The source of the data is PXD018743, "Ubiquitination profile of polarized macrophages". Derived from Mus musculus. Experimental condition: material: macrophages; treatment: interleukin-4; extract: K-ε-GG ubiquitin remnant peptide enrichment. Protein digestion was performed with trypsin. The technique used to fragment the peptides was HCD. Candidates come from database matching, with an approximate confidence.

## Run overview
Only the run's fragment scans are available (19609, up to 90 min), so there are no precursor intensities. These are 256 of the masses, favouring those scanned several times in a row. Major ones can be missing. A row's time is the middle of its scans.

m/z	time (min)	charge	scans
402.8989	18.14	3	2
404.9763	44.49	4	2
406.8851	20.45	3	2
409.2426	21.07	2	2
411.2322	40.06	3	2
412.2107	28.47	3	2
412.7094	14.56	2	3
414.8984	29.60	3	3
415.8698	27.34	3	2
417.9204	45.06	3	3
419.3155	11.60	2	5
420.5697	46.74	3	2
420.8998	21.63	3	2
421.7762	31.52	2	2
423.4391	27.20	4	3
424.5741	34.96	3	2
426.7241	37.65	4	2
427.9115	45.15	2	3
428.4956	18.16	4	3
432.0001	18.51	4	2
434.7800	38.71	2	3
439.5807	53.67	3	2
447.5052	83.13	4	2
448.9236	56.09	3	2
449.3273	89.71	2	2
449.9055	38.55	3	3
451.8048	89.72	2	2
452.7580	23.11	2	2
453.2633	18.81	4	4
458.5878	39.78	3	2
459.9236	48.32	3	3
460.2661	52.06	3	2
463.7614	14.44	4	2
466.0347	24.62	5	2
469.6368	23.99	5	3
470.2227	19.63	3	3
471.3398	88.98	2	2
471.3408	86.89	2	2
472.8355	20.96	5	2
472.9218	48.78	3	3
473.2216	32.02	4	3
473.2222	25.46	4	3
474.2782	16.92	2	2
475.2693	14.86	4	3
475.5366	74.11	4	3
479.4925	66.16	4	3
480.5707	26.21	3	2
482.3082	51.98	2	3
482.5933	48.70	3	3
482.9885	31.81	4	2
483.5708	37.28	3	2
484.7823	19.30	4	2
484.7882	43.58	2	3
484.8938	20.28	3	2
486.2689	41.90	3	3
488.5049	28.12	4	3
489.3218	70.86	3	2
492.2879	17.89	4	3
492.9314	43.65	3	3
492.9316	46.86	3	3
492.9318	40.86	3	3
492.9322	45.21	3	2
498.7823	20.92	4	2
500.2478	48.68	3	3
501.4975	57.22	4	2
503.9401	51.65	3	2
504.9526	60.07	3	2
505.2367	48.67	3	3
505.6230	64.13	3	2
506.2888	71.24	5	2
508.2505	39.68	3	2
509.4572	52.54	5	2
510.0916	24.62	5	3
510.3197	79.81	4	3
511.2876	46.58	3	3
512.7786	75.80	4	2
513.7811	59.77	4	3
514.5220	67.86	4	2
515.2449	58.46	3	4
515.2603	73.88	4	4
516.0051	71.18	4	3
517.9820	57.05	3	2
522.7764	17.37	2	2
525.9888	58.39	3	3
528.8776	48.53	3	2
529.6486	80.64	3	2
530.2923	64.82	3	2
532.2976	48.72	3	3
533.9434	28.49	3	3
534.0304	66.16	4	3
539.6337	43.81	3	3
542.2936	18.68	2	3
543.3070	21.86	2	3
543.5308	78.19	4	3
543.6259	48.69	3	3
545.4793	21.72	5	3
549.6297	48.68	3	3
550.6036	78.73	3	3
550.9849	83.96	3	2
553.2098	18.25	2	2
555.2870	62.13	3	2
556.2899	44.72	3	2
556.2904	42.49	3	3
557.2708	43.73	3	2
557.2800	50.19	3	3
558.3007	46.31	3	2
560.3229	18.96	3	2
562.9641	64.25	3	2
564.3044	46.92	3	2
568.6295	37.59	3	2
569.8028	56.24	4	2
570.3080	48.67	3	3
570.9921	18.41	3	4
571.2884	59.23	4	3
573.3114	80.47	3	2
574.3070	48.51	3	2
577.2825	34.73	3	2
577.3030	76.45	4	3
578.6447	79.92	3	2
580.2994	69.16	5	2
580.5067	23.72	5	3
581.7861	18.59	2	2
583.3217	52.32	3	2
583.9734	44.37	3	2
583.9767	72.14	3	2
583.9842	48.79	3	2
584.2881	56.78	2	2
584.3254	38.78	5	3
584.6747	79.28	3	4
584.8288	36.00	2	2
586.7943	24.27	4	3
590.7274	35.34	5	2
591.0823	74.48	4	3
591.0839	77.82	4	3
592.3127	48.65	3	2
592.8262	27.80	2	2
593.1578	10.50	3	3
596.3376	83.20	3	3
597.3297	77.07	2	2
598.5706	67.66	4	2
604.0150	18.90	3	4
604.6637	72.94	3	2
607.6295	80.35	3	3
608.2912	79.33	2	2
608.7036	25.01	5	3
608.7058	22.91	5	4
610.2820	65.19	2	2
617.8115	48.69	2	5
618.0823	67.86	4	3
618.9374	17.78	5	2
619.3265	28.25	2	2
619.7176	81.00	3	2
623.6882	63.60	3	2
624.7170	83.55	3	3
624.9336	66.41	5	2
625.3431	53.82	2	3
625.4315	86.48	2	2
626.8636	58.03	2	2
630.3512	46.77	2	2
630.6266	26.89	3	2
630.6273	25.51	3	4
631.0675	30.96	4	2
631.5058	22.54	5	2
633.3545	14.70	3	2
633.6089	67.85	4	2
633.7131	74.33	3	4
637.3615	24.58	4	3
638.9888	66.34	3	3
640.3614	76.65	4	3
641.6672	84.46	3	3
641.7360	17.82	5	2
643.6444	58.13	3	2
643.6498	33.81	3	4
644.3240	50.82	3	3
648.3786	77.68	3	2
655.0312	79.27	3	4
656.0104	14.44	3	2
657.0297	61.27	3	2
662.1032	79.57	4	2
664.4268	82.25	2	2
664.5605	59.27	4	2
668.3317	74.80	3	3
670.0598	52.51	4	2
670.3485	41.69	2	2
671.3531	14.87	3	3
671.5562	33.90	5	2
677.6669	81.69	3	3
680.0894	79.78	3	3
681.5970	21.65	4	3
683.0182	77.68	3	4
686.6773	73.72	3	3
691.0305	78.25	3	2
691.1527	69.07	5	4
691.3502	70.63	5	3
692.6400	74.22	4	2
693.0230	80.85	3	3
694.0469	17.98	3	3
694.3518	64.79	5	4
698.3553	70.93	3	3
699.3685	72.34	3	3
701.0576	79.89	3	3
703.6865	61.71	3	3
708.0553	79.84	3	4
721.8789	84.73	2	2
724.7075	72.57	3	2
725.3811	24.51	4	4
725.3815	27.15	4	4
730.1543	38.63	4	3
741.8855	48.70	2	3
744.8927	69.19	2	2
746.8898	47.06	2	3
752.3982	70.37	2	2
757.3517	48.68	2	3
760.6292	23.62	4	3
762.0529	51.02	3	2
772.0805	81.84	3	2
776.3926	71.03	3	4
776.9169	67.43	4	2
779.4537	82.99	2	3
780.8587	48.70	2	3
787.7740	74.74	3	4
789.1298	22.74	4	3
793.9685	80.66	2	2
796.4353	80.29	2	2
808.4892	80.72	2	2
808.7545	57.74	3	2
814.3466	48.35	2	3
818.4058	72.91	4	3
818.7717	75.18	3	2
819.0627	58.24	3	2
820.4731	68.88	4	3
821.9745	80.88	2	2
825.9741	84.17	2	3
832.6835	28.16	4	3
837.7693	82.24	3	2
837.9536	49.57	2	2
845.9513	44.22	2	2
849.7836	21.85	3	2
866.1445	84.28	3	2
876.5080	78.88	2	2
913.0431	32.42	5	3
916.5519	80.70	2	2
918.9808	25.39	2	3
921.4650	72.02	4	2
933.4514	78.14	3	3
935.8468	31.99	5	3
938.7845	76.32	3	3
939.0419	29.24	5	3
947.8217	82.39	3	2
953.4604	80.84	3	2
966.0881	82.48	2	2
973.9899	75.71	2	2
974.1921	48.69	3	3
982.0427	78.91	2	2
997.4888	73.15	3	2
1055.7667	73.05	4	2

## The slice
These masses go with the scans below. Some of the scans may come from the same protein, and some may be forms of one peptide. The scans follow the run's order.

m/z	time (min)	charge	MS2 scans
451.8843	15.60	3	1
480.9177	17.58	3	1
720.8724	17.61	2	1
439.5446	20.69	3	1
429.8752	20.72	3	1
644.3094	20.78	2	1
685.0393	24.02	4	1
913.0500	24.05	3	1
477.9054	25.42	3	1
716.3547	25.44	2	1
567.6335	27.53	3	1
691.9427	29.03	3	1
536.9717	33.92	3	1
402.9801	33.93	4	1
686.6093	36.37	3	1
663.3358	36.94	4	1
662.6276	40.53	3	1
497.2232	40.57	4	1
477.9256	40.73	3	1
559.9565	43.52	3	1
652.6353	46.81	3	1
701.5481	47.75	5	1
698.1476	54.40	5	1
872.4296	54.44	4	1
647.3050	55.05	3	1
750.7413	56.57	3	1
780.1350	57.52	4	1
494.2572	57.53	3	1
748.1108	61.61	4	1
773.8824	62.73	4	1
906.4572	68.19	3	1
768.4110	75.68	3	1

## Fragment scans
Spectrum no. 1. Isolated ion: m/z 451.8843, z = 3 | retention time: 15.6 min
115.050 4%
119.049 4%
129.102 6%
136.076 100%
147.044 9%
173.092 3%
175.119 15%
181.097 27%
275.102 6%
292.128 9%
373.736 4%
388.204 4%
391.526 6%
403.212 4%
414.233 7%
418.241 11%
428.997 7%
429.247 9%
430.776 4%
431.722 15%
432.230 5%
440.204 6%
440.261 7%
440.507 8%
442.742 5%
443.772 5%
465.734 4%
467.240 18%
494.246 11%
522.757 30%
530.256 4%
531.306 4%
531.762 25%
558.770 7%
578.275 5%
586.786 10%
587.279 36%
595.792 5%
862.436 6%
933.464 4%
Peak labels:
y1: 175.119
y3: 418.241
y5++: 388.204
y6: 862.436
y6++: 431.722
y7++: 467.240
y8++: 531.762
y9++: 595.792
b2: 292.128
y8-H2O++: 522.757
y9-H2O++: 586.786
y9-NH3++: 587.279
b2-NH3: 275.102
internal-EASK[GG]: 530.256
immonium Y: 136.076
Peptide call: YQEASK[GG]DKDR
Certainty: fairly confident
From: Tyrosine-protein kinase Fes/Fps (Fes, P16879)

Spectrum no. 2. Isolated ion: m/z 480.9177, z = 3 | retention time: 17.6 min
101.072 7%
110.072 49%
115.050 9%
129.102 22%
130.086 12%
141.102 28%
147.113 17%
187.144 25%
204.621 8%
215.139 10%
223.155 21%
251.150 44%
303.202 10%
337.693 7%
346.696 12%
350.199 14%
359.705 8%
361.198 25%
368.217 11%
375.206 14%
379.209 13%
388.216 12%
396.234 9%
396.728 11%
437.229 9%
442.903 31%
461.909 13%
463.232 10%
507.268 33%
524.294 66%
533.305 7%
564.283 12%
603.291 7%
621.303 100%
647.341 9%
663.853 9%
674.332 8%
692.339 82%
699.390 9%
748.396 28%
Peak labels:
y1: 147.113
y3: 303.202
y4: 463.232
y5: 564.283
y6: 621.303
y7: 692.339
b2: 251.150
b3: 379.209
b4: 507.268
b5++: 375.206
y1-H2O: 129.102
y1-NH3: 130.086
y6-H2O: 603.291
y7-H2O: 674.332
b3-H2O: 361.198
a2: 223.155
immonium Q: 101.072
immonium H: 110.072
Peptide call: HLQQK[GG]AGTC[Carbamidomethyl]GVK
Certainty: confident
From: Disintegrin and metalloproteinase domain-containing protein 8 (Adam8, Q05910)

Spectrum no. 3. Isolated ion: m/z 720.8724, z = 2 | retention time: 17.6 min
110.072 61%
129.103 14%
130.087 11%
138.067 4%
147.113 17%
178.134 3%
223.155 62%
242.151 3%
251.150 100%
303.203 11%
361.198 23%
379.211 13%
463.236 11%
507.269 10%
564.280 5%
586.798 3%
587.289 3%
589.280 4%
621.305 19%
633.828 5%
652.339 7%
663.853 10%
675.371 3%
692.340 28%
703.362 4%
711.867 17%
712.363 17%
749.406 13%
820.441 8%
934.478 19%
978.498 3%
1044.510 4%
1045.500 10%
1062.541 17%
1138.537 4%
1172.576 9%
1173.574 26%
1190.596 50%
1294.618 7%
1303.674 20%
The same neutral mass as scan 2, in a different charge state and at about the same time. Shared peaks include that scan's b3, b4, y1, y3, y4, y5, y6 and y7.
Peak labels:
y1: 147.113
y3: 303.203
y4: 463.236
y5: 564.280
y6: 621.305
y7: 692.340
y8: 934.478
y9: 1062.541
y10: 1190.596
y11: 1303.674
y11++: 652.339
b2: 251.150
b3: 379.211
b4: 507.269
b5: 749.406
b6: 820.441
b8: 978.498
b9: 1138.537
b11: 1294.618
y1-H2O: 129.103
y1-NH3: 130.087
y9-H2O: 1044.510
y9-NH3: 1045.500
y10-H2O: 1172.576
y10-NH3: 1173.574
y10-H2O++: 586.798
y10-NH3++: 587.289
b3-H2O: 361.198
b10-H2O++: 589.280
a2: 223.155
precursor-H2O++: 711.867
precursor-NH3++: 712.363
internal-LQ: 242.151
immonium H: 110.072
Peptide call: HLQQK[GG]AGTC[Carbamidomethyl]GVK
Certainty: confident
From: Disintegrin and metalloproteinase domain-containing protein 8 (Adam8, Q05910)

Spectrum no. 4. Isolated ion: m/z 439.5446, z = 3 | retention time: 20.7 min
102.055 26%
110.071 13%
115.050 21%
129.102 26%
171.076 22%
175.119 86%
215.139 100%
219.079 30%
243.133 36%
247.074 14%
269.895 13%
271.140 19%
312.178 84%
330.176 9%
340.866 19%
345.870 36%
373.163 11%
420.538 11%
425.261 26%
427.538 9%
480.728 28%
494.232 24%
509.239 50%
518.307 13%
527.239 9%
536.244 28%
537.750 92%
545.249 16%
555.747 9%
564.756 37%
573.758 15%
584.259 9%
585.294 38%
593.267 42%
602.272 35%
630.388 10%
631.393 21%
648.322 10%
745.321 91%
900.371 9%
Peak labels:
y1: 175.119
y2: 312.178
y3: 425.261
y4: 585.294
y5: 745.321
y5++: 373.163
y6++: 494.232
y7++: 537.750
y8++: 602.272
b2: 243.133
y8-H2O++: 593.267
a2: 215.139
internal-SK[GG]: 330.176
immonium E: 102.055
immonium H: 110.071
Peptide call: LESK[GG]C[Carbamidomethyl]C[Carbamidomethyl]IHR
Certainty: confident
From: Tyrosine-protein kinase Fes/Fps (Fes, P16879)

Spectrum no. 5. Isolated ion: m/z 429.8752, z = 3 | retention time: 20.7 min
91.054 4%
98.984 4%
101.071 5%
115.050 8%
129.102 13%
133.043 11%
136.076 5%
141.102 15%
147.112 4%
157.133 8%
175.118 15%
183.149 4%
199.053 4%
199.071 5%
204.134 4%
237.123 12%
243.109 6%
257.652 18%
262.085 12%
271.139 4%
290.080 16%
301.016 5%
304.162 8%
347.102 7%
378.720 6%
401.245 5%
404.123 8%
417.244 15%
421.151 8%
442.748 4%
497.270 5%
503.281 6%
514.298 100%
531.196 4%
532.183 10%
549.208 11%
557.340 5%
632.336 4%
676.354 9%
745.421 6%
Peak labels:
y1: 175.118
y2: 304.162
y3: 417.244
y4: 514.298
y4++: 257.652
y5++: 378.720
y6++: 442.748
b2: 290.080
b3: 347.102
b4: 404.123
b5: 532.183
y4-NH3: 497.270
a1: 133.043
a2: 262.085
internal-GG: 115.050
internal-GGQ: 243.109
immonium Q: 101.071
Peptide call: C[Carbamidomethyl]EGGQK[GG]PLER
Certainty: confident
From: Disintegrin and metalloproteinase domain-containing protein 8 (Adam8, Q05910)

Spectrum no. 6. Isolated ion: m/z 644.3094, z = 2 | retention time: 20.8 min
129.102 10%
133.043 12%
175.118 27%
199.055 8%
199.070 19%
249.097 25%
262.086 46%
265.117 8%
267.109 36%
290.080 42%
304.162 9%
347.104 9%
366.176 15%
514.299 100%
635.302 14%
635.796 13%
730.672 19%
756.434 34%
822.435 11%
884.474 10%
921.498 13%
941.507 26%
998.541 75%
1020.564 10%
Same neutral mass as scan 5, at another charge and at about the same time. Recurring here: scan 5's b2, b3, y1, y2 and y4.
Peak labels:
y1: 175.118
y2: 304.162
y4: 514.299
y5: 756.434
y7: 941.507
y8: 998.541
b2: 290.080
b3: 347.104
a1: 133.043
a2: 262.086
precursor-H2O++: 635.302
precursor-NH3++: 635.796
Peptide call: C[Carbamidomethyl]EGGQK[GG]PLER
Certainty: confident
From: Disintegrin and metalloproteinase domain-containing protein 8 (Adam8, Q05910)

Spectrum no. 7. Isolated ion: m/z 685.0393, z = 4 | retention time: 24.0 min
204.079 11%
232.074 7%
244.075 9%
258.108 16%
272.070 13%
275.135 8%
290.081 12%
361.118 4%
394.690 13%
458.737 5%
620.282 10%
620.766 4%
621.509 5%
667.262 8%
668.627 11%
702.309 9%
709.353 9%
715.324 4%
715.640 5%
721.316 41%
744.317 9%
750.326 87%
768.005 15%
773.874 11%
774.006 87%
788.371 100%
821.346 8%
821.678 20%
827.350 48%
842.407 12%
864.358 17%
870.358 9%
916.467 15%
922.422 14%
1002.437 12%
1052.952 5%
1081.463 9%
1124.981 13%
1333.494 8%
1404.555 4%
Peak labels:
y5: 620.282
y7: 788.371
y7++: 394.690
y8: 916.467
y8++: 458.737
y11++: 709.353
y12++: 773.874
y13++: 842.407
y14++: 922.422
y15++: 1002.437
y15+++: 668.627
y16++: 1052.952
y16+++: 702.309
y17++: 1081.463
y17+++: 721.316
y18++: 1124.981
y18+++: 750.326
y19+++: 774.006
y20+++: 827.350
y20++++: 620.766
y21+++: 870.358
b3: 258.108
internal-C[Carbamidomethyl]A-CO: 204.079
internal-C[Carbamidomethyl]A: 232.074
internal-EC[Carbamidomethyl]-H2O: 272.070
internal-EC[Carbamidomethyl]: 290.081
internal-AEC[Carbamidomethyl]: 361.118
Peptide call: GAEC[Carbamidomethyl]ASGTC[Carbamidomethyl]C[Carbamidomethyl]HEC[Carbamidomethyl]K[GG]VKPAGEVC[Carbamidomethyl]R
Certainty: confident
From: Disintegrin and metalloproteinase domain-containing protein 8 (Adam8, Q05910)

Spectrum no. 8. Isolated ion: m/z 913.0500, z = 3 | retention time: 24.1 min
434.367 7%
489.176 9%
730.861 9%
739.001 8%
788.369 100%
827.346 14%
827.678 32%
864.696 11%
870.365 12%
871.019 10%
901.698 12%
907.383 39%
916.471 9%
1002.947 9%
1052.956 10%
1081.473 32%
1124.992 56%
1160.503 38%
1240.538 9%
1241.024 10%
Same neutral mass as scan 7, at another charge and at about the same time. Shared peaks include scan 7's y7, y8, y16++, y17++, y18++, y20+++ and y21+++.
Peak labels:
y7: 788.369
y8: 916.471
y16++: 1052.956
y17++: 1081.473
y18++: 1124.992
y19++: 1160.503
y20++: 1240.538
y20+++: 827.346
y21+++: 870.365
b5: 489.176
precursor-NH3+++: 907.383
y20+++ isotope: 827.678
Peptide call: GAEC[Carbamidomethyl]ASGTC[Carbamidomethyl]C[Carbamidomethyl]HEC[Carbamidomethyl]K[GG]VKPAGEVC[Carbamidomethyl]R
Certainty: leaning
Lower-ranked matches: GAEC[Carbamidomethyl]ASGTC[Carbamidomethyl]C[Carbamidomethyl]HEC[Carbamidomethyl]KVK[GG]PAGEVC[Carbamidomethyl]R (doubtful)
Positional isomers that this scan does not fully resolve.
From: Disintegrin and metalloproteinase domain-containing protein 8 (Adam8, Q05910)

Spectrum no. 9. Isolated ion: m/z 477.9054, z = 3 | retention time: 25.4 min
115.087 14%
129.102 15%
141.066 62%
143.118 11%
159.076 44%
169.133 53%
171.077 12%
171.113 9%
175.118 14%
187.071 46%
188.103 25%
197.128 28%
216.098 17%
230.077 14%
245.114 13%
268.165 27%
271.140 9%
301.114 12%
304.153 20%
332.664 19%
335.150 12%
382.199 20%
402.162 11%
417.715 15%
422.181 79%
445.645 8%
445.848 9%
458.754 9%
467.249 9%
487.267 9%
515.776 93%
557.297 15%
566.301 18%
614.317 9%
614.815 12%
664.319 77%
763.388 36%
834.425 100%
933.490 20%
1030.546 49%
Peak labels:
y1: 175.118
y2: 335.150
y3: 422.181
y4: 664.319
y4++: 332.664
y5: 763.388
y5++: 382.199
y6: 834.425
y6++: 417.715
y7: 933.490
y7++: 467.249
y8: 1030.546
y8++: 515.776
y9++: 566.301
b2: 187.071
b3: 301.114
b4: 402.162
y9-H2O++: 557.297
y10-H2O++: 614.317
y10-NH3++: 614.815
a2: 159.076
internal-VA-CO: 143.118
internal-PV-CO: 169.133
internal-VA: 171.113
internal-NT-CO: 188.103
internal-PV: 197.128
internal-NT: 216.098
internal-DN: 230.077
internal-PVA: 268.165
Peptide call: ADNTPVAVK[GG]SC[Carbamidomethyl]R
Certainty: confident
From: Tyrosine-protein kinase Fes/Fps (Fes, P16879)

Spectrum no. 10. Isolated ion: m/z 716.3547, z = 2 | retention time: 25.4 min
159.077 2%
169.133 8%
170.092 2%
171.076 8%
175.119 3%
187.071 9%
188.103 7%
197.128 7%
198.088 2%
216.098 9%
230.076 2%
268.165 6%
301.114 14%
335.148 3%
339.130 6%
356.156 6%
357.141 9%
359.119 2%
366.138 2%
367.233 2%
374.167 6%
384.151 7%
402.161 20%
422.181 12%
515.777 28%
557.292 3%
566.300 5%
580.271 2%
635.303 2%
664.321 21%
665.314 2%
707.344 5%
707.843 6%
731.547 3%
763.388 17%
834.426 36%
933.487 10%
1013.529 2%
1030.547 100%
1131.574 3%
Same neutral mass as scan 9, at another charge and at about the same time. Shared peaks include that scan's y3, y4, y5, y6, y7, y8, y8++ and y9++.
Peak labels:
y1: 175.119
y2: 335.148
y3: 422.181
y4: 664.321
y5: 763.388
y6: 834.426
y7: 933.487
y8: 1030.547
y8++: 515.777
y9++: 566.300
b2: 187.071
b3: 301.114
b4: 402.161
y8-NH3: 1013.529
y9-H2O++: 557.292
b4-H2O: 384.151
b6-H2O: 580.271
a2: 159.077
a4: 374.167
precursor-H2O++: 707.344
precursor-NH3++: 707.843
internal-PV-CO: 169.133
internal-NT-CO: 188.103
internal-PV: 197.128
internal-NT-H2O: 198.088
internal-NT: 216.098
internal-DN: 230.076
internal-PVA: 268.165
internal-PVAV: 367.233
Peptide call: ADNTPVAVK[GG]SC[Carbamidomethyl]R
Certainty: confident
From: Tyrosine-protein kinase Fes/Fps (Fes, P16879)

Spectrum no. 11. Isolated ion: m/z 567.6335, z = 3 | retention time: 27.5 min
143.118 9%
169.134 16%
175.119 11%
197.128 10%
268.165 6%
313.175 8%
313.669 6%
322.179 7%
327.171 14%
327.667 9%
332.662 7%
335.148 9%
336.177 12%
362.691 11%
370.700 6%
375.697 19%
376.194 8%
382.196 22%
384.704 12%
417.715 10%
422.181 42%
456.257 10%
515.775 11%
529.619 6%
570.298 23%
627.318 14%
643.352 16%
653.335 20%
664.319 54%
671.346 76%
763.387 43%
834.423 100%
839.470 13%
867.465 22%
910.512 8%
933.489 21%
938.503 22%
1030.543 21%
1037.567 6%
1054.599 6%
Against scan 10, this peptide measures about 269.18 Da heavier. Recurring here: that scan's y2, y3, y4, y5, y6, y7, y8 and y8++. Moved by the same mass: scan 10's b2 to 456.257 (b4 here), b3 to 570.298 (b5 here), b4 to 671.346 (b6 here).
Peak labels:
y1: 175.119
y2: 335.148
y3: 422.181
y4: 664.319
y4++: 332.662
y5: 763.387
y5++: 382.196
y6: 834.423
y6++: 417.715
y7: 933.489
y8: 1030.543
y8++: 515.775
b4: 456.257
b5: 570.298
b6: 671.346
b6++: 336.177
b7++: 384.704
b8: 867.465
b9: 938.503
b10: 1037.567
b6-H2O: 653.335
b6-H2O++: 327.171
b6-NH3++: 327.667
b7-H2O++: 375.697
b7-NH3++: 376.194
a6: 643.352
a8: 839.470
a9: 910.512
internal-PV-CO: 169.134
internal-PV: 197.128
internal-PVA: 268.165
Peptide call: LRADNTPVAVK[GG]SC[Carbamidomethyl]R
Certainty: confident
From: Tyrosine-protein kinase Fes/Fps (Fes, P16879)

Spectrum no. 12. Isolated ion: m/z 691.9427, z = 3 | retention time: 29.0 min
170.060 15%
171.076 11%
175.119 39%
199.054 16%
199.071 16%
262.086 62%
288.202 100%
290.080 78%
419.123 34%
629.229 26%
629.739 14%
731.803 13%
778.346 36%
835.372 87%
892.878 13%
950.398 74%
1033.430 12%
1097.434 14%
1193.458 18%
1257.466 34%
Peak labels:
y1: 175.119
y2: 288.202
y6: 778.346
y7: 835.372
y8: 950.398
y9: 1097.434
y10: 1257.466
y14++: 892.878
b2: 290.080
b3: 419.123
y9-CH4SO: 1033.430
a2: 262.086
Peptide call: C[Carbamidomethyl]EEGK[GG]VC[Carbamidomethyl]M[Oxidation]DGSC[Carbamidomethyl]QDLR
Certainty: confident
From: Disintegrin and metalloproteinase domain-containing protein 8 (Adam8, Q05910)

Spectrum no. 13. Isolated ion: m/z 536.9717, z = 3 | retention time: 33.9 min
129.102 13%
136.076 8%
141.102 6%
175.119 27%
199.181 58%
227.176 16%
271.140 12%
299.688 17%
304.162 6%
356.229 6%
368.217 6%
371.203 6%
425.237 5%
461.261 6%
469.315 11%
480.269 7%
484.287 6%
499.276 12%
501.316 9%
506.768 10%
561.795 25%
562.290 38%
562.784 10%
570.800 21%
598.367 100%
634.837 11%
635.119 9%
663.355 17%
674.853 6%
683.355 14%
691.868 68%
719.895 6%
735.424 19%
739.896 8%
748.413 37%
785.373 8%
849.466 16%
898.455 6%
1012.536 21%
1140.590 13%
Peak labels:
y1: 175.119
y4: 501.316
y5: 598.367
y5++: 299.688
y6: 735.424
y6++: 368.217
y7: 849.466
y7++: 425.237
y8: 1012.536
y8++: 506.768
y9: 1140.590
y9++: 570.800
y10++: 691.868
y11++: 748.413
y11+++: 499.276
b2: 227.176
b3: 469.315
y4-NH3: 484.287
y9-NH3++: 562.290
y10-NH3++: 683.355
y11-NH3++: 739.896
a2: 199.181
internal-LK[GG]: 356.229
internal-K[GG]Q: 371.203
immonium Y: 136.076
Peptide call: ILK[GG]QYNHPNIVR
Certainty: confident
From: Tyrosine-protein kinase Fes/Fps (Fes, P16879)

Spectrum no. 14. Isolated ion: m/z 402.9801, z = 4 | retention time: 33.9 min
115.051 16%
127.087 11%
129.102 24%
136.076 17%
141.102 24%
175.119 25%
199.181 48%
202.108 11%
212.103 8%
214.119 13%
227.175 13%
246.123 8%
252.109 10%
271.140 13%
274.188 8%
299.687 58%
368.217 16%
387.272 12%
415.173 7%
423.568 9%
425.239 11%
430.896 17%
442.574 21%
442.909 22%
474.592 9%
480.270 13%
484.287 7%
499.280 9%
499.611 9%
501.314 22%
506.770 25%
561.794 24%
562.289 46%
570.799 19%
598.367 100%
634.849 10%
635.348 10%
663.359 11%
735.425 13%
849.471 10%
Same neutral mass as scan 13, at another charge and at about the same time. Shared peaks include scan 13's y5++, y6, y6++, y7, y7++, y8++, y9++ and y11+++.
Peak labels:
y1: 175.119
y2: 274.188
y3: 387.272
y4: 501.314
y5: 598.367
y5++: 299.687
y6: 735.425
y6++: 368.217
y7: 849.471
y7++: 425.239
y8++: 506.770
y9++: 570.799
y11+++: 499.280
b2: 227.175
y4-NH3: 484.287
y9-NH3++: 562.289
a2: 199.181
internal-PN: 212.103
internal-NH: 252.109
internal-YNH: 415.173
immonium Y: 136.076
y11+++ isotope: 499.611
Peptide call: ILK[GG]QYNHPNIVR
Certainty: confident
From: Tyrosine-protein kinase Fes/Fps (Fes, P16879)

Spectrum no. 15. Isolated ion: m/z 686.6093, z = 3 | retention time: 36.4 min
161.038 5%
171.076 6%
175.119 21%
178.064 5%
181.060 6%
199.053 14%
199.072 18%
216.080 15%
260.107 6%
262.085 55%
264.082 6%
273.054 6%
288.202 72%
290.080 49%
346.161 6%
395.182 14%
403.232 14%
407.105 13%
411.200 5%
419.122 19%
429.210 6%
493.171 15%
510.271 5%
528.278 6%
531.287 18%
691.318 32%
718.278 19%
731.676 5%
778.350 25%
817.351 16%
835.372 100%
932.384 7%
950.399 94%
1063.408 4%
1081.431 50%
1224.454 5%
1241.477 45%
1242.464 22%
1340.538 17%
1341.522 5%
Relative to scan 12, the neutral mass is about 16.00 Da lighter. The peaks in common include scan 12's b2, b3, y1, y2, y6, y7 and y8. Moved by the same mass: that scan's y9 to 1081.431, y10 to 1241.477.
Peak labels:
y1: 175.119
y2: 288.202
y3: 403.232
y4: 531.287
y5: 691.318
y5++: 346.161
y6: 778.350
y7: 835.372
y8: 950.399
y9: 1081.431
y10: 1241.477
y11: 1340.538
b2: 290.080
b3: 419.122
b5: 718.278
b6: 817.351
y8-H2O: 932.384
a2: 262.085
internal-VC[Carbamidomethyl]: 260.107
internal-C[Carbamidomethyl]MD: 407.105
internal-EGK[GG]-H2O: 411.200
internal-EGK[GG]: 429.210
internal-EGK[GG]V: 528.278
Peptide call: C[Carbamidomethyl]EEGK[GG]VC[Carbamidomethyl]MDGSC[Carbamidomethyl]QDLR
Certainty: confident
From: Disintegrin and metalloproteinase domain-containing protein 8 (Adam8, Q05910)

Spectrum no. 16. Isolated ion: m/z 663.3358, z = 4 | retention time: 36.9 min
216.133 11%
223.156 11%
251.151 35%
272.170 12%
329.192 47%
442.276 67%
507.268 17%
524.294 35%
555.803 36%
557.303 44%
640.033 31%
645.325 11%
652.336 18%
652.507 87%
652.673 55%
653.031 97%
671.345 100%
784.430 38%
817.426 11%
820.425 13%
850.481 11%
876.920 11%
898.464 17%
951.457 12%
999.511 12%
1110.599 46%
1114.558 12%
Peak labels:
y2: 272.170
y3: 329.192
y4: 442.276
y5: 557.303
y6: 671.345
y7: 784.430
y8: 898.464
y9: 999.511
y10: 1114.558
y17++: 951.457
b2: 251.151
b4: 507.268
b14++: 876.920
a2: 223.156
Peptide call: HLQQK[GG]AGTC[Carbamidomethyl]GVK[GG]DTNLNDLGPR
Certainty: leaning
From: Disintegrin and metalloproteinase domain-containing protein 8 (Adam8, Q05910), if the peptide is right

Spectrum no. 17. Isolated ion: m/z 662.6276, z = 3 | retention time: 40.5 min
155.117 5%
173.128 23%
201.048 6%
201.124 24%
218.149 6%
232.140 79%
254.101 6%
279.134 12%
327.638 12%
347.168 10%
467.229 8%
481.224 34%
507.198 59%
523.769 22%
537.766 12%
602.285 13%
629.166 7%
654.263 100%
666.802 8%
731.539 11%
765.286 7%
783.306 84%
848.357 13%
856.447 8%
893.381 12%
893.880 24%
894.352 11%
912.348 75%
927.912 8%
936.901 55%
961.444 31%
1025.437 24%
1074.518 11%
Peak labels:
y2: 232.140
y3: 347.168
y4: 507.198
y4++: 254.101
y5: 654.263
y5++: 327.638
y6: 783.306
y7: 912.348
y8: 1025.437
y13++: 893.381
y14++: 936.901
b2: 201.124
b7: 961.444
b7++: 481.224
b8: 1074.518
b8++: 537.766
b9++: 602.285
b10++: 666.802
y6-H2O: 765.286
y7-H2O: 894.352
a2: 173.128
y13++ isotope: 893.880
Peptide call: LSK[GG]DKC[Carbamidomethyl]DLEEFC[Carbamidomethyl]DGR
Certainty: leaning
Lower-ranked matches: LSKDK[GG]C[Carbamidomethyl]DLEEFC[Carbamidomethyl]DGR (doubtful)
Positional isomers that this scan does not fully resolve.
From: Disintegrin and metalloproteinase domain-containing protein 8 (Adam8, Q05910)

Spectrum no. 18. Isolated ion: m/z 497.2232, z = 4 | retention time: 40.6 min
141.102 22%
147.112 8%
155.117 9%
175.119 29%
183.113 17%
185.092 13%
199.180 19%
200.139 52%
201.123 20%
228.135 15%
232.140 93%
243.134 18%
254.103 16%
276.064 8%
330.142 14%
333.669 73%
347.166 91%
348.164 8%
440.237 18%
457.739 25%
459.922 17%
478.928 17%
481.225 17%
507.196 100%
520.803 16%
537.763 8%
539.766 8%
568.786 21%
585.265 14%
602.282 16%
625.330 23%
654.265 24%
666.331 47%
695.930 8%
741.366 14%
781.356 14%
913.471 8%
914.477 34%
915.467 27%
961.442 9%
Peak labels:
y1: 175.119
y2: 232.140
y3: 347.166
y4: 507.196
y4++: 254.103
y5: 654.265
b2: 201.123
b7: 961.442
b7++: 481.225
b8++: 537.763
b9++: 602.282
y3-NH3: 330.142
b2-H2O: 183.113
internal-LE: 243.134
internal-C[Carbamidomethyl]D: 276.064
Peptide call: LSK[GG]DKC[Carbamidomethyl]DLEEFC[Carbamidomethyl]DGR
Certainty: tentative
Lower-ranked matches: LSKDK[GG]C[Carbamidomethyl]DLEEFC[Carbamidomethyl]DGR (doubtful)
Positional isomers that this scan does not fully resolve.
From: Disintegrin and metalloproteinase domain-containing protein 8 (Adam8, Q05910)

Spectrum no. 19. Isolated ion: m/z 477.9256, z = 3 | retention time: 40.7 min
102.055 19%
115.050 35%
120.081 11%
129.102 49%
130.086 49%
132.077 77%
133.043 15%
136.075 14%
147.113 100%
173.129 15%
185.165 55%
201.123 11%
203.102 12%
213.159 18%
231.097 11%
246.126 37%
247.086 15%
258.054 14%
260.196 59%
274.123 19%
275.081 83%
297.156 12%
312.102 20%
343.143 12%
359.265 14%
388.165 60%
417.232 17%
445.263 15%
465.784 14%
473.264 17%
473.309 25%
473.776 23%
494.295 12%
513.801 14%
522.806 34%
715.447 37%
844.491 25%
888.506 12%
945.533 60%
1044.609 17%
Peak labels:
y1: 147.113
y2: 260.196
y3: 359.265
y4: 473.309
y5: 715.447
y6: 844.491
y7: 945.533
y7++: 473.264
y8: 1044.609
y8++: 522.806
b2: 275.081
b3: 388.165
y1-H2O: 129.102
y1-NH3: 130.086
y8-H2O++: 513.801
b2-NH3: 258.054
a2: 247.086
internal-VT-CO: 173.129
internal-LV-CO: 185.165
internal-VT: 201.123
internal-TE-CO: 203.102
internal-LV: 213.159
internal-TE: 231.097
internal-C[Carbamidomethyl]L-CO: 246.126
internal-C[Carbamidomethyl]L: 274.123
immonium E: 102.055
immonium C(cam): 133.043
Peptide call: NC[Carbamidomethyl]LVTEK[GG]NVLK
Certainty: confident
From: Tyrosine-protein kinase Fes/Fps (Fes, P16879)

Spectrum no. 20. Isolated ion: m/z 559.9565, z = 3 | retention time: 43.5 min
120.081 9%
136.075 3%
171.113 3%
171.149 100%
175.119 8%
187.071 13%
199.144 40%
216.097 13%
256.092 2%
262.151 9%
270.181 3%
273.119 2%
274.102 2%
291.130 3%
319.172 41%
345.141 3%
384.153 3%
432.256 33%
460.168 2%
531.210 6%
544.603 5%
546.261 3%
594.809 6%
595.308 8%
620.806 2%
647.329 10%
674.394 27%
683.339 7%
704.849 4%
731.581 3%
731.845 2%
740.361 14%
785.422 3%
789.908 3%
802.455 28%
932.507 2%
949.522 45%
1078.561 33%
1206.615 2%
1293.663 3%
Peak labels:
y1: 175.119
y2: 262.151
y3: 319.172
y4: 432.256
y5: 674.394
y6: 802.455
y7: 949.522
y8: 1078.561
y9: 1206.615
y10: 1293.663
y10++: 647.329
y11++: 704.849
y12++: 740.361
y13++: 789.908
b2: 199.144
b3: 270.181
y6-NH3: 785.422
y7-NH3: 932.507
y9-H2O++: 594.809
y9-NH3++: 595.308
y12-NH3++: 731.845
a2: 171.149
internal-VA: 171.113
internal-AD: 187.071
internal-SQ: 216.097
internal-ADS-H2O: 256.092
internal-ADS: 274.102
internal-SQE: 345.141
internal-DSQE: 460.168
immonium F: 120.081
Peptide call: VVADSQEFQK[GG]LGSR
Certainty: confident
From: Disintegrin and metalloproteinase domain-containing protein 8 (Adam8, Q05910)

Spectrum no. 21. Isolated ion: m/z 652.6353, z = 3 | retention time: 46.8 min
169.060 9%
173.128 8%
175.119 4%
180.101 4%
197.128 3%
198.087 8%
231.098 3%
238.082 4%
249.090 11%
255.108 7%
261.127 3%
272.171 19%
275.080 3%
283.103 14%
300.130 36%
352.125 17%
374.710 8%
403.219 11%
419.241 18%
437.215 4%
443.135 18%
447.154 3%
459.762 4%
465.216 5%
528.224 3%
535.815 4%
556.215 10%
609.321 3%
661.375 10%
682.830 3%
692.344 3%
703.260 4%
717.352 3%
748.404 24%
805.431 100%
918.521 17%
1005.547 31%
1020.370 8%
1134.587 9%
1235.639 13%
Peak labels:
y1: 175.119
y2: 272.171
y3: 419.241
y4: 661.375
y5: 748.404
y5++: 374.710
y6: 805.431
y6++: 403.219
y7: 918.521
y7++: 459.762
y8: 1005.547
y9: 1134.587
y10: 1235.639
y10-H2O++: 609.321
y11-H2O++: 682.830
b2-H2O: 169.060
b4-H2O: 283.103
b5-H2O: 443.135
b6-H2O: 556.215
b7-H2O: 703.260
b10-H2O: 1020.370
internal-TE: 231.098
internal-M[Oxidation]T: 249.090
internal-IM[Oxidation]: 261.127
internal-GGC[Carbamidomethyl]: 275.080
Peptide call: EGGGC[Carbamidomethyl]IM[Oxidation]TESIGSK[GG]FPR
Certainty: confident
From: Disintegrin and metalloproteinase domain-containing protein 8 (Adam8, Q05910)

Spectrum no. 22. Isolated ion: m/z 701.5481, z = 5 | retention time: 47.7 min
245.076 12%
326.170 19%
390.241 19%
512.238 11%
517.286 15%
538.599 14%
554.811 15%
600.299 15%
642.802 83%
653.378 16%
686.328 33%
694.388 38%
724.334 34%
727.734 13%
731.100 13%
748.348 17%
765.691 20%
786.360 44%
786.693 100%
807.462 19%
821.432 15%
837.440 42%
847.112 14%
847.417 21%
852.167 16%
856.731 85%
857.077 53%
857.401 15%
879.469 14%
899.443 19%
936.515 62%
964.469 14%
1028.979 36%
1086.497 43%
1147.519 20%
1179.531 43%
Peak labels:
y5: 653.378
y14++: 899.443
y17+++: 724.334
y19+++: 786.360
b7: 694.388
b9: 936.515
b10++: 517.286
internal-PLD: 326.170
internal-PLDAD: 512.238
y19+++ isotope: 786.693
Peptide call: VGSTVHLIEPLDADEEGQHAM[Oxidation]YQAK[GG]HLQQK at M+1
Certainty: leaning
From: Disintegrin and metalloproteinase domain-containing protein 8 (Adam8, Q05910), if the peptide is right

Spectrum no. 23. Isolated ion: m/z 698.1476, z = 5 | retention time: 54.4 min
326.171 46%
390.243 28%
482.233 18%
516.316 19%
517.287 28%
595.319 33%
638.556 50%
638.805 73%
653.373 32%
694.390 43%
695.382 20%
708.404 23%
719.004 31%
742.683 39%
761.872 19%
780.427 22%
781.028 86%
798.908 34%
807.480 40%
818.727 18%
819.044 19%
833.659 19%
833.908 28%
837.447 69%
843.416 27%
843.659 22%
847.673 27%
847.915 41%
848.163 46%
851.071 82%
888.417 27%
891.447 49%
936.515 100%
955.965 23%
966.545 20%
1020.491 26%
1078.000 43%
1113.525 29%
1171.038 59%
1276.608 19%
Peak labels:
y4: 516.316
y5: 653.373
y7: 966.545
y12++: 798.908
y14++: 891.447
y15++: 955.965
y16++: 1020.491
y17++: 1078.000
y17+++: 719.004
y18++: 1113.525
y18+++: 742.683
y19++: 1171.038
y19+++: 781.028
y20+++: 818.727
y21+++: 851.071
b7: 694.390
b8: 807.480
b9: 936.515
b10++: 517.287
internal-PLD: 326.171
Peptide call: VGSTVHLIEPLDADEEGQHAMYQAK[GG]HLQQK
Certainty: fairly confident
From: Disintegrin and metalloproteinase domain-containing protein 8 (Adam8, Q05910)

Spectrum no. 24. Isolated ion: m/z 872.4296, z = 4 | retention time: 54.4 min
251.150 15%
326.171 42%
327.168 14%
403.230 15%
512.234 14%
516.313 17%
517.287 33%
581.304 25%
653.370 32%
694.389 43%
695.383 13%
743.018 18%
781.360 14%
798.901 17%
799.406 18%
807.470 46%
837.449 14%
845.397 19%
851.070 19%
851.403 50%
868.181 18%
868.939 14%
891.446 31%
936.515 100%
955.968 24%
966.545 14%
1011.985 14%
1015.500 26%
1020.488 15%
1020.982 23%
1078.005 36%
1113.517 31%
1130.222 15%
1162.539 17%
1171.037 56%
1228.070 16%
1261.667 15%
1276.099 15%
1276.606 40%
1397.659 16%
Same neutral mass as scan 23, at another charge and at about the same time. Recurring here: scan 23's y12++, y14++, y15++, y16++, y17++, y18++, y19++ and y21+++.
Peak labels:
y3: 403.230
y4: 516.313
y5: 653.370
y7: 966.545
y12++: 798.901
y14++: 891.446
y15++: 955.968
y16++: 1020.488
y17++: 1078.005
y18++: 1113.517
y19++: 1171.037
y21++: 1276.099
y21+++: 851.070
b6: 581.304
b7: 694.389
b8: 807.470
b9: 936.515
b10++: 517.287
b12: 1261.667
y16-NH3++: 1011.985
b4-H2O: 327.168
precursor-NH3++++: 868.181
internal-HL: 251.150
internal-PLD: 326.171
internal-PLDAD: 512.234
y12++ isotope: 799.406
y21+++ isotope: 851.403
y16++ isotope: 1020.982
y21++ isotope: 1276.606
Peptide call: VGSTVHLIEPLDADEEGQHAMYQAK[GG]HLQQK
Certainty: confident
From: Disintegrin and metalloproteinase domain-containing protein 8 (Adam8, Q05910)

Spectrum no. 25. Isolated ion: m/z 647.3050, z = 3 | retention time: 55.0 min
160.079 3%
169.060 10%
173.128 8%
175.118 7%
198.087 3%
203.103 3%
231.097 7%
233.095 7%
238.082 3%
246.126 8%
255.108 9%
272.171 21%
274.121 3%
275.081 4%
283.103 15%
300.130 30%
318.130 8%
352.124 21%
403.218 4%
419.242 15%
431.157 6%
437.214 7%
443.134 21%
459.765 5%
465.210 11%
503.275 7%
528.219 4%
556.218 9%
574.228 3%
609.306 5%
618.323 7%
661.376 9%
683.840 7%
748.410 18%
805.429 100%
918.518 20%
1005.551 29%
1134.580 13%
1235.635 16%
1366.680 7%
Against scan 21, the neutral mass is about 15.99 Da lighter. The peaks in common include that scan's y5, y6, y6++, y7, y7++, y8, y9 and y10.
Peak labels:
y1: 175.118
y2: 272.171
y3: 419.242
y4: 661.376
y5: 748.410
y6: 805.429
y6++: 403.218
y7: 918.518
y7++: 459.765
y8: 1005.551
y8++: 503.275
y9: 1134.580
y10: 1235.635
y10++: 618.323
y11: 1366.680
y11++: 683.840
b6: 574.228
b2-H2O: 169.060
b4-H2O: 283.103
b5-H2O: 443.134
b6-H2O: 556.218
internal-TE-CO: 203.103
internal-TE: 231.097
internal-MT: 233.095
internal-C[Carbamidomethyl]I-CO: 246.126
internal-C[Carbamidomethyl]I: 274.121
internal-GGC[Carbamidomethyl]: 275.081
internal-TES: 318.130
Peptide call: EGGGC[Carbamidomethyl]IMTESIGSK[GG]FPR
Certainty: confident
From: Disintegrin and metalloproteinase domain-containing protein 8 (Adam8, Q05910)

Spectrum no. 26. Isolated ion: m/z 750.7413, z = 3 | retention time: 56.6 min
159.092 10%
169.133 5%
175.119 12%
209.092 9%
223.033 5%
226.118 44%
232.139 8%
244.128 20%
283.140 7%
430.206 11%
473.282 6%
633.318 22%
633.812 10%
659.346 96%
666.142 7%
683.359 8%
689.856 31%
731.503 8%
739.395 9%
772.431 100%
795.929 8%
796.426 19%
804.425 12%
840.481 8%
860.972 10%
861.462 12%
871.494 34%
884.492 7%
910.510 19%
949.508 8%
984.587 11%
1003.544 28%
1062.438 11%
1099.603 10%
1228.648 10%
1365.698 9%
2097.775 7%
Peak labels:
y1: 175.119
y2: 232.139
y4: 473.282
y6: 659.346
y7: 772.431
y8: 871.494
y9: 984.587
y10: 1099.603
y11: 1228.648
y12: 1365.698
y12++: 683.359
y13++: 804.425
y14++: 860.972
y15++: 910.510
y16++: 1003.544
b2: 244.128
b3: 430.206
b6: 884.492
b9++: 633.318
b10++: 689.856
b11++: 739.395
b12++: 795.929
b2-H2O: 226.118
immonium W: 159.092
b12++ isotope: 796.426
Peptide call: DKWVLK[GG]HEDLVLGEQIGR at M+1
Certainty: confident
From: Tyrosine-protein kinase Fes/Fps (Fes, P16879)

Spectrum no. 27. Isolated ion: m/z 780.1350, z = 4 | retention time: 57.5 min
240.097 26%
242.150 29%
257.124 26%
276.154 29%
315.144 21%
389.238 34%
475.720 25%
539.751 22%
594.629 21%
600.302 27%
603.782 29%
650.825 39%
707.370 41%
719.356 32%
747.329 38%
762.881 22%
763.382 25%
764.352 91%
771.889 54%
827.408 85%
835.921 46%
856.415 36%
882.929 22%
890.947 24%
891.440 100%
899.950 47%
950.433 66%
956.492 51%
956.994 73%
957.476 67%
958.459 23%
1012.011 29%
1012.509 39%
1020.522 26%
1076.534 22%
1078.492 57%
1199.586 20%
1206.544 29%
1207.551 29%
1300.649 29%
Peak labels:
y2: 276.154
y3: 389.238
y6: 719.356
y7: 856.415
y9: 1199.586
y9++: 600.302
y10: 1300.649
y10++: 650.825
y11++: 707.370
y12++: 771.889
y13++: 835.921
y14++: 899.950
y15++: 956.492
y16++: 1020.522
b6: 764.352
b7: 950.433
b7++: 475.720
b8: 1078.492
b8++: 539.751
b9: 1206.544
b9++: 603.782
y12-H2O++: 762.881
y12-NH3++: 763.382
y13-NH3++: 827.408
y14-H2O++: 890.947
y14-NH3++: 891.440
y16-NH3++: 1012.011
b6-NH3: 747.329
internal-QL: 242.150
internal-QQ: 257.124
internal-QW: 315.144
y15++ isotope: 956.994
y16-NH3++ isotope: 1012.509
b9 isotope: 1207.551
Peptide call: KTYNEQWQQLQQELTK[GG]THSQDIEK
Certainty: confident
From: Tyrosine-protein kinase Fes/Fps (Fes, P16879)

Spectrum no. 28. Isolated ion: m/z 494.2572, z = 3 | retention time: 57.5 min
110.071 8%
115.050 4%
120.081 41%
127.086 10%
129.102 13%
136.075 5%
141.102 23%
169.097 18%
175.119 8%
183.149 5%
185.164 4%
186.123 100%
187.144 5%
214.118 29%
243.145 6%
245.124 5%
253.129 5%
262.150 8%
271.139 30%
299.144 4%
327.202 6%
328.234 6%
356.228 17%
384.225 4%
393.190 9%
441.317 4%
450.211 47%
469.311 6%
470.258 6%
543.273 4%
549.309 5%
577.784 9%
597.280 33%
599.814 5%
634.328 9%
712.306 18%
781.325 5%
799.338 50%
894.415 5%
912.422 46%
Peak labels:
y1: 175.119
y2: 262.150
y3: 393.190
y4: 450.211
y5: 597.280
y5++: 299.144
y6: 712.306
y7: 799.338
y8: 912.422
y9++: 577.784
y10++: 634.328
b2: 214.118
b3: 327.202
y2-NH3: 245.124
y7-H2O: 781.325
y8-H2O: 894.415
a2: 186.123
internal-LK[GG]-CO: 328.234
internal-LK[GG]: 356.228
internal-LK[GG]I: 469.311
immonium F: 120.081
Peptide call: NVLK[GG]ISDFGMSR
Certainty: confident
From: Tyrosine-protein kinase Fes/Fps (Fes, P16879)

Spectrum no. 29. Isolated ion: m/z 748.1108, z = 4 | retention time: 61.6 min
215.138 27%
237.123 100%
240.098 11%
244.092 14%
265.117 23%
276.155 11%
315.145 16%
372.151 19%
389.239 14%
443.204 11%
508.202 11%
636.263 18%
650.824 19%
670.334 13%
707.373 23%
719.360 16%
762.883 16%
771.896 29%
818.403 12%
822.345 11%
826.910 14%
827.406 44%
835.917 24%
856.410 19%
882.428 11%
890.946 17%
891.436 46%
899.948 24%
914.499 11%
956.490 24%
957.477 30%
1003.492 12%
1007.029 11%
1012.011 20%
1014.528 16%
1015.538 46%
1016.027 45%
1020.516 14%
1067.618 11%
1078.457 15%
Against scan 27, the neutral mass is about 128.10 Da lighter. The peaks in common include scan 27's y7, y10++, y11++, y12++, y13++, y14++, y15++ and y16++. Shifted by that mass: scan 27's b6 to 636.263 (b5 here), b7 to 822.345 (b6 here), b9 to 1078.457 (b8 here).
Peak labels:
y2: 276.155
y3: 389.239
y6: 719.360
y7: 856.410
y8: 957.477
y10++: 650.824
y11++: 707.373
y12++: 771.896
y13++: 835.917
y14++: 899.948
y15++: 956.490
y16++: 1020.516
b2: 265.117
b4: 508.202
b5: 636.263
b6: 822.345
b8: 1078.457
y12-H2O++: 762.883
y13-H2O++: 826.910
y13-NH3++: 827.406
y14-H2O++: 890.946
y14-NH3++: 891.436
y16-NH3++: 1012.011
a2: 237.123
internal-LT: 215.138
internal-NE: 244.092
internal-QW: 315.145
internal-NEQ: 372.151
internal-QWQ: 443.204
Peptide call: TYNEQWQQLQQELTK[GG]THSQDIEK
Certainty: confident
From: Tyrosine-protein kinase Fes/Fps (Fes, P16879)

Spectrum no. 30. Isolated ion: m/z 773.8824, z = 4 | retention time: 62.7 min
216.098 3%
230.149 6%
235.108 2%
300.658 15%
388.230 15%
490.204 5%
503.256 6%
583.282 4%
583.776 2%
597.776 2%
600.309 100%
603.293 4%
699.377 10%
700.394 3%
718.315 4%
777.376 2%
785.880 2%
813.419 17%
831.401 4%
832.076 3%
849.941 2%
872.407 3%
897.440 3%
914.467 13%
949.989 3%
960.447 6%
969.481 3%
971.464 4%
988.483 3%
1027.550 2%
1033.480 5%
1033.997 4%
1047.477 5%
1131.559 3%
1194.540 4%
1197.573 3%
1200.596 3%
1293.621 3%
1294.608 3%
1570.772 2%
Peak labels:
y3: 388.230
y4: 503.256
y5: 600.309
y5++: 300.658
y6: 699.377
y7: 813.419
y8: 914.467
y9: 1027.550
y14: 1570.772
y14++: 785.880
y17++: 949.989
y20++: 1131.559
b3: 490.204
b4: 603.293
b5: 718.315
b6: 831.401
b7: 960.447
b8: 1047.477
b9: 1194.540
b9++: 597.776
b10: 1293.621
b17++: 1033.480
b20++: 1197.573
y5-NH3: 583.282
y8-NH3: 897.440
y14-NH3++: 777.376
internal-TN: 216.098
internal-TK: 230.149
internal-SF: 235.108
Peptide call: C[Carbamidomethyl]SK[GG]IDLESFVTKPQTGC[Carbamidomethyl]LTNVPDVNR
Certainty: confident
From: Disintegrin and metalloproteinase domain-containing protein 8 (Adam8, Q05910)

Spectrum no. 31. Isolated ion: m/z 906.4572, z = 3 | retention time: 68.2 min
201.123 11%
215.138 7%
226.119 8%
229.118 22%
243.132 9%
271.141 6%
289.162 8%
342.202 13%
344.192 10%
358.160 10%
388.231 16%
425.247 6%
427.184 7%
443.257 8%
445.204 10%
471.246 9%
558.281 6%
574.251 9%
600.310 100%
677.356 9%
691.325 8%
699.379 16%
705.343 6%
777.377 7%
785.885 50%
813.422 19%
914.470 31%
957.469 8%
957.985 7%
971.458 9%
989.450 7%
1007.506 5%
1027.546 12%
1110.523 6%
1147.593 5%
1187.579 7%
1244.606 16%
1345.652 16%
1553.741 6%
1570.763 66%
Relative to scan 30, the neutral mass is about 375.15 Da lighter. Shared peaks include scan 30's y3, y5, y6, y7, y8, y9, y14 and y14++.
Peak labels:
y2: 289.162
y3: 388.231
y5: 600.310
y6: 699.379
y7: 813.422
y8: 914.470
y9: 1027.546
y10: 1187.579
y11: 1244.606
y12: 1345.652
y14: 1570.763
y14++: 785.885
y16++: 957.469
b2: 229.118
b3: 342.202
b4: 471.246
b5: 558.281
b6: 705.343
b9: 1147.593
y14-NH3: 1553.741
y14-NH3++: 777.377
a2: 201.123
internal-LT: 215.138
internal-PQ: 226.119
internal-LE: 243.132
internal-TK[GG]: 344.192
internal-DLE: 358.160
internal-VTK[GG]: 443.257
Peptide call: IDLESFVTK[GG]PQTGC[Carbamidomethyl]LTNVPDVNR
Certainty: confident
From: Disintegrin and metalloproteinase domain-containing protein 8 (Adam8, Q05910)

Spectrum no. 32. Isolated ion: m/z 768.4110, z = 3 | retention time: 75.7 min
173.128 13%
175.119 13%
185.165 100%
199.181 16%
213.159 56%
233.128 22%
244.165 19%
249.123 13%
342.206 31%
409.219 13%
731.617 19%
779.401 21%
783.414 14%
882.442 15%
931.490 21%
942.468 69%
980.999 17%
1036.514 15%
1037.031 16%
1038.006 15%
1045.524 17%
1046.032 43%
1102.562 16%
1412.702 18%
Peak labels:
y1: 175.119
y3: 409.219
y6: 779.401
y7: 942.468
y10: 1412.702
y14++: 931.490
y15++: 980.999
y16++: 1045.524
b2: 213.159
b3: 342.206
y16-H2O++: 1036.514
y16-NH3++: 1037.031
b14-NH3++: 882.442
a2: 185.165
y16++ isotope: 1046.032
Peptide call: VLEVVNHVDK[GG]LYQELSFR at M+1
Certainty: fairly confident
From: Disintegrin and metalloproteinase domain-containing protein 8 (Adam8, Q05910)

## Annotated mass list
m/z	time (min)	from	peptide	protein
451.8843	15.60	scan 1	YQEASK[GG]DKDR	Fes
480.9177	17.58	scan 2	HLQQK[GG]AGTC[Carbamidomethyl]GVK	Adam8
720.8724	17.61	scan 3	HLQQK[GG]AGTC[Carbamidomethyl]GVK	Adam8
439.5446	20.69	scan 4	LESK[GG]C[Carbamidomethyl]C[Carbamidomethyl]IHR	Fes
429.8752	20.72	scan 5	C[Carbamidomethyl]EGGQK[GG]PLER	Adam8
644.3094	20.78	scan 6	C[Carbamidomethyl]EGGQK[GG]PLER	Adam8
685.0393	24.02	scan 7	GAEC[Carbamidomethyl]ASGTC[Carbamidomethyl]C[Carbamidomethyl]HEC[Carbamidomethyl]K[GG]VKPAGEVC[Carbamidomethyl]R	Adam8
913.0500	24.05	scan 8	GAEC[Carbamidomethyl]ASGTC[Carbamidomethyl]C[Carbamidomethyl]HEC[Carbamidomethyl]K[GG]VKPAGEVC[Carbamidomethyl]R (site uncertain)	Adam8
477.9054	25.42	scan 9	ADNTPVAVK[GG]SC[Carbamidomethyl]R	Fes
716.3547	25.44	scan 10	ADNTPVAVK[GG]SC[Carbamidomethyl]R	Fes
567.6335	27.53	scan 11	LRADNTPVAVK[GG]SC[Carbamidomethyl]R	Fes
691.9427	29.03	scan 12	C[Carbamidomethyl]EEGK[GG]VC[Carbamidomethyl]M[Oxidation]DGSC[Carbamidomethyl]QDLR	Adam8
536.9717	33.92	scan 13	ILK[GG]QYNHPNIVR	Fes
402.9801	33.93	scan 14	ILK[GG]QYNHPNIVR	Fes
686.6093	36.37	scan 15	C[Carbamidomethyl]EEGK[GG]VC[Carbamidomethyl]MDGSC[Carbamidomethyl]QDLR	Adam8
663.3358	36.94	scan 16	HLQQK[GG]AGTC[Carbamidomethyl]GVK[GG]DTNLNDLGPR (uncertain)	Adam8, if the peptide is right
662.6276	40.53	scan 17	LSK[GG]DKC[Carbamidomethyl]DLEEFC[Carbamidomethyl]DGR (site uncertain)	Adam8
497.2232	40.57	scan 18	LSK[GG]DKC[Carbamidomethyl]DLEEFC[Carbamidomethyl]DGR (site uncertain)	Adam8
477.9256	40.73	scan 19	NC[Carbamidomethyl]LVTEK[GG]NVLK	Fes
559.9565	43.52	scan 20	VVADSQEFQK[GG]LGSR	Adam8
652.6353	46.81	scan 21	EGGGC[Carbamidomethyl]IM[Oxidation]TESIGSK[GG]FPR	Adam8
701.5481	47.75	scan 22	VGSTVHLIEPLDADEEGQHAM[Oxidation]YQAK[GG]HLQQK at M+1 (uncertain)	Adam8, if the peptide is right
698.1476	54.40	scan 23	VGSTVHLIEPLDADEEGQHAMYQAK[GG]HLQQK	Adam8
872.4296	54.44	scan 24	VGSTVHLIEPLDADEEGQHAMYQAK[GG]HLQQK	Adam8
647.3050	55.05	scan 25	EGGGC[Carbamidomethyl]IMTESIGSK[GG]FPR	Adam8
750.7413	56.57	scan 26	DKWVLK[GG]HEDLVLGEQIGR at M+1	Fes
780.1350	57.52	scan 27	KTYNEQWQQLQQELTK[GG]THSQDIEK	Fes
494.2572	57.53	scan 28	NVLK[GG]ISDFGMSR	Fes
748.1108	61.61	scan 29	TYNEQWQQLQQELTK[GG]THSQDIEK	Fes
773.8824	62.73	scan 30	C[Carbamidomethyl]SK[GG]IDLESFVTKPQTGC[Carbamidomethyl]LTNVPDVNR	Adam8
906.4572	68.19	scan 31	IDLESFVTK[GG]PQTGC[Carbamidomethyl]LTNVPDVNR	Adam8
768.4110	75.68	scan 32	VLEVVNHVDK[GG]LYQELSFR at M+1	Adam8

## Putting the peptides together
- Scans 1, 4, 9, 10, 11, 13, 14, 19, 26, 27, 28 and 29: 10 peptides of Tyrosine-protein kinase Fes/Fps (Fes, P16879). These scans cover residues 114-137, 156-165, 552-569, 580-593, 610-621, 674-682 and 688-706 of its 822 residues.
- Scans 2, 3, 5, 6, 7, 8, 12, 15, 17, 18, 20, 21, 23, 24, 25, 30, 31 and 32: 11 peptides of Disintegrin and metalloproteinase domain-containing protein 8 (Adam8, Q05910). These scans cover residues 131-167, 202-215, 222-239, 353-369, 374-399, 440-477, 551-560 and 593-608 of its 826 residues. Scans 16 and 22 may belong here too.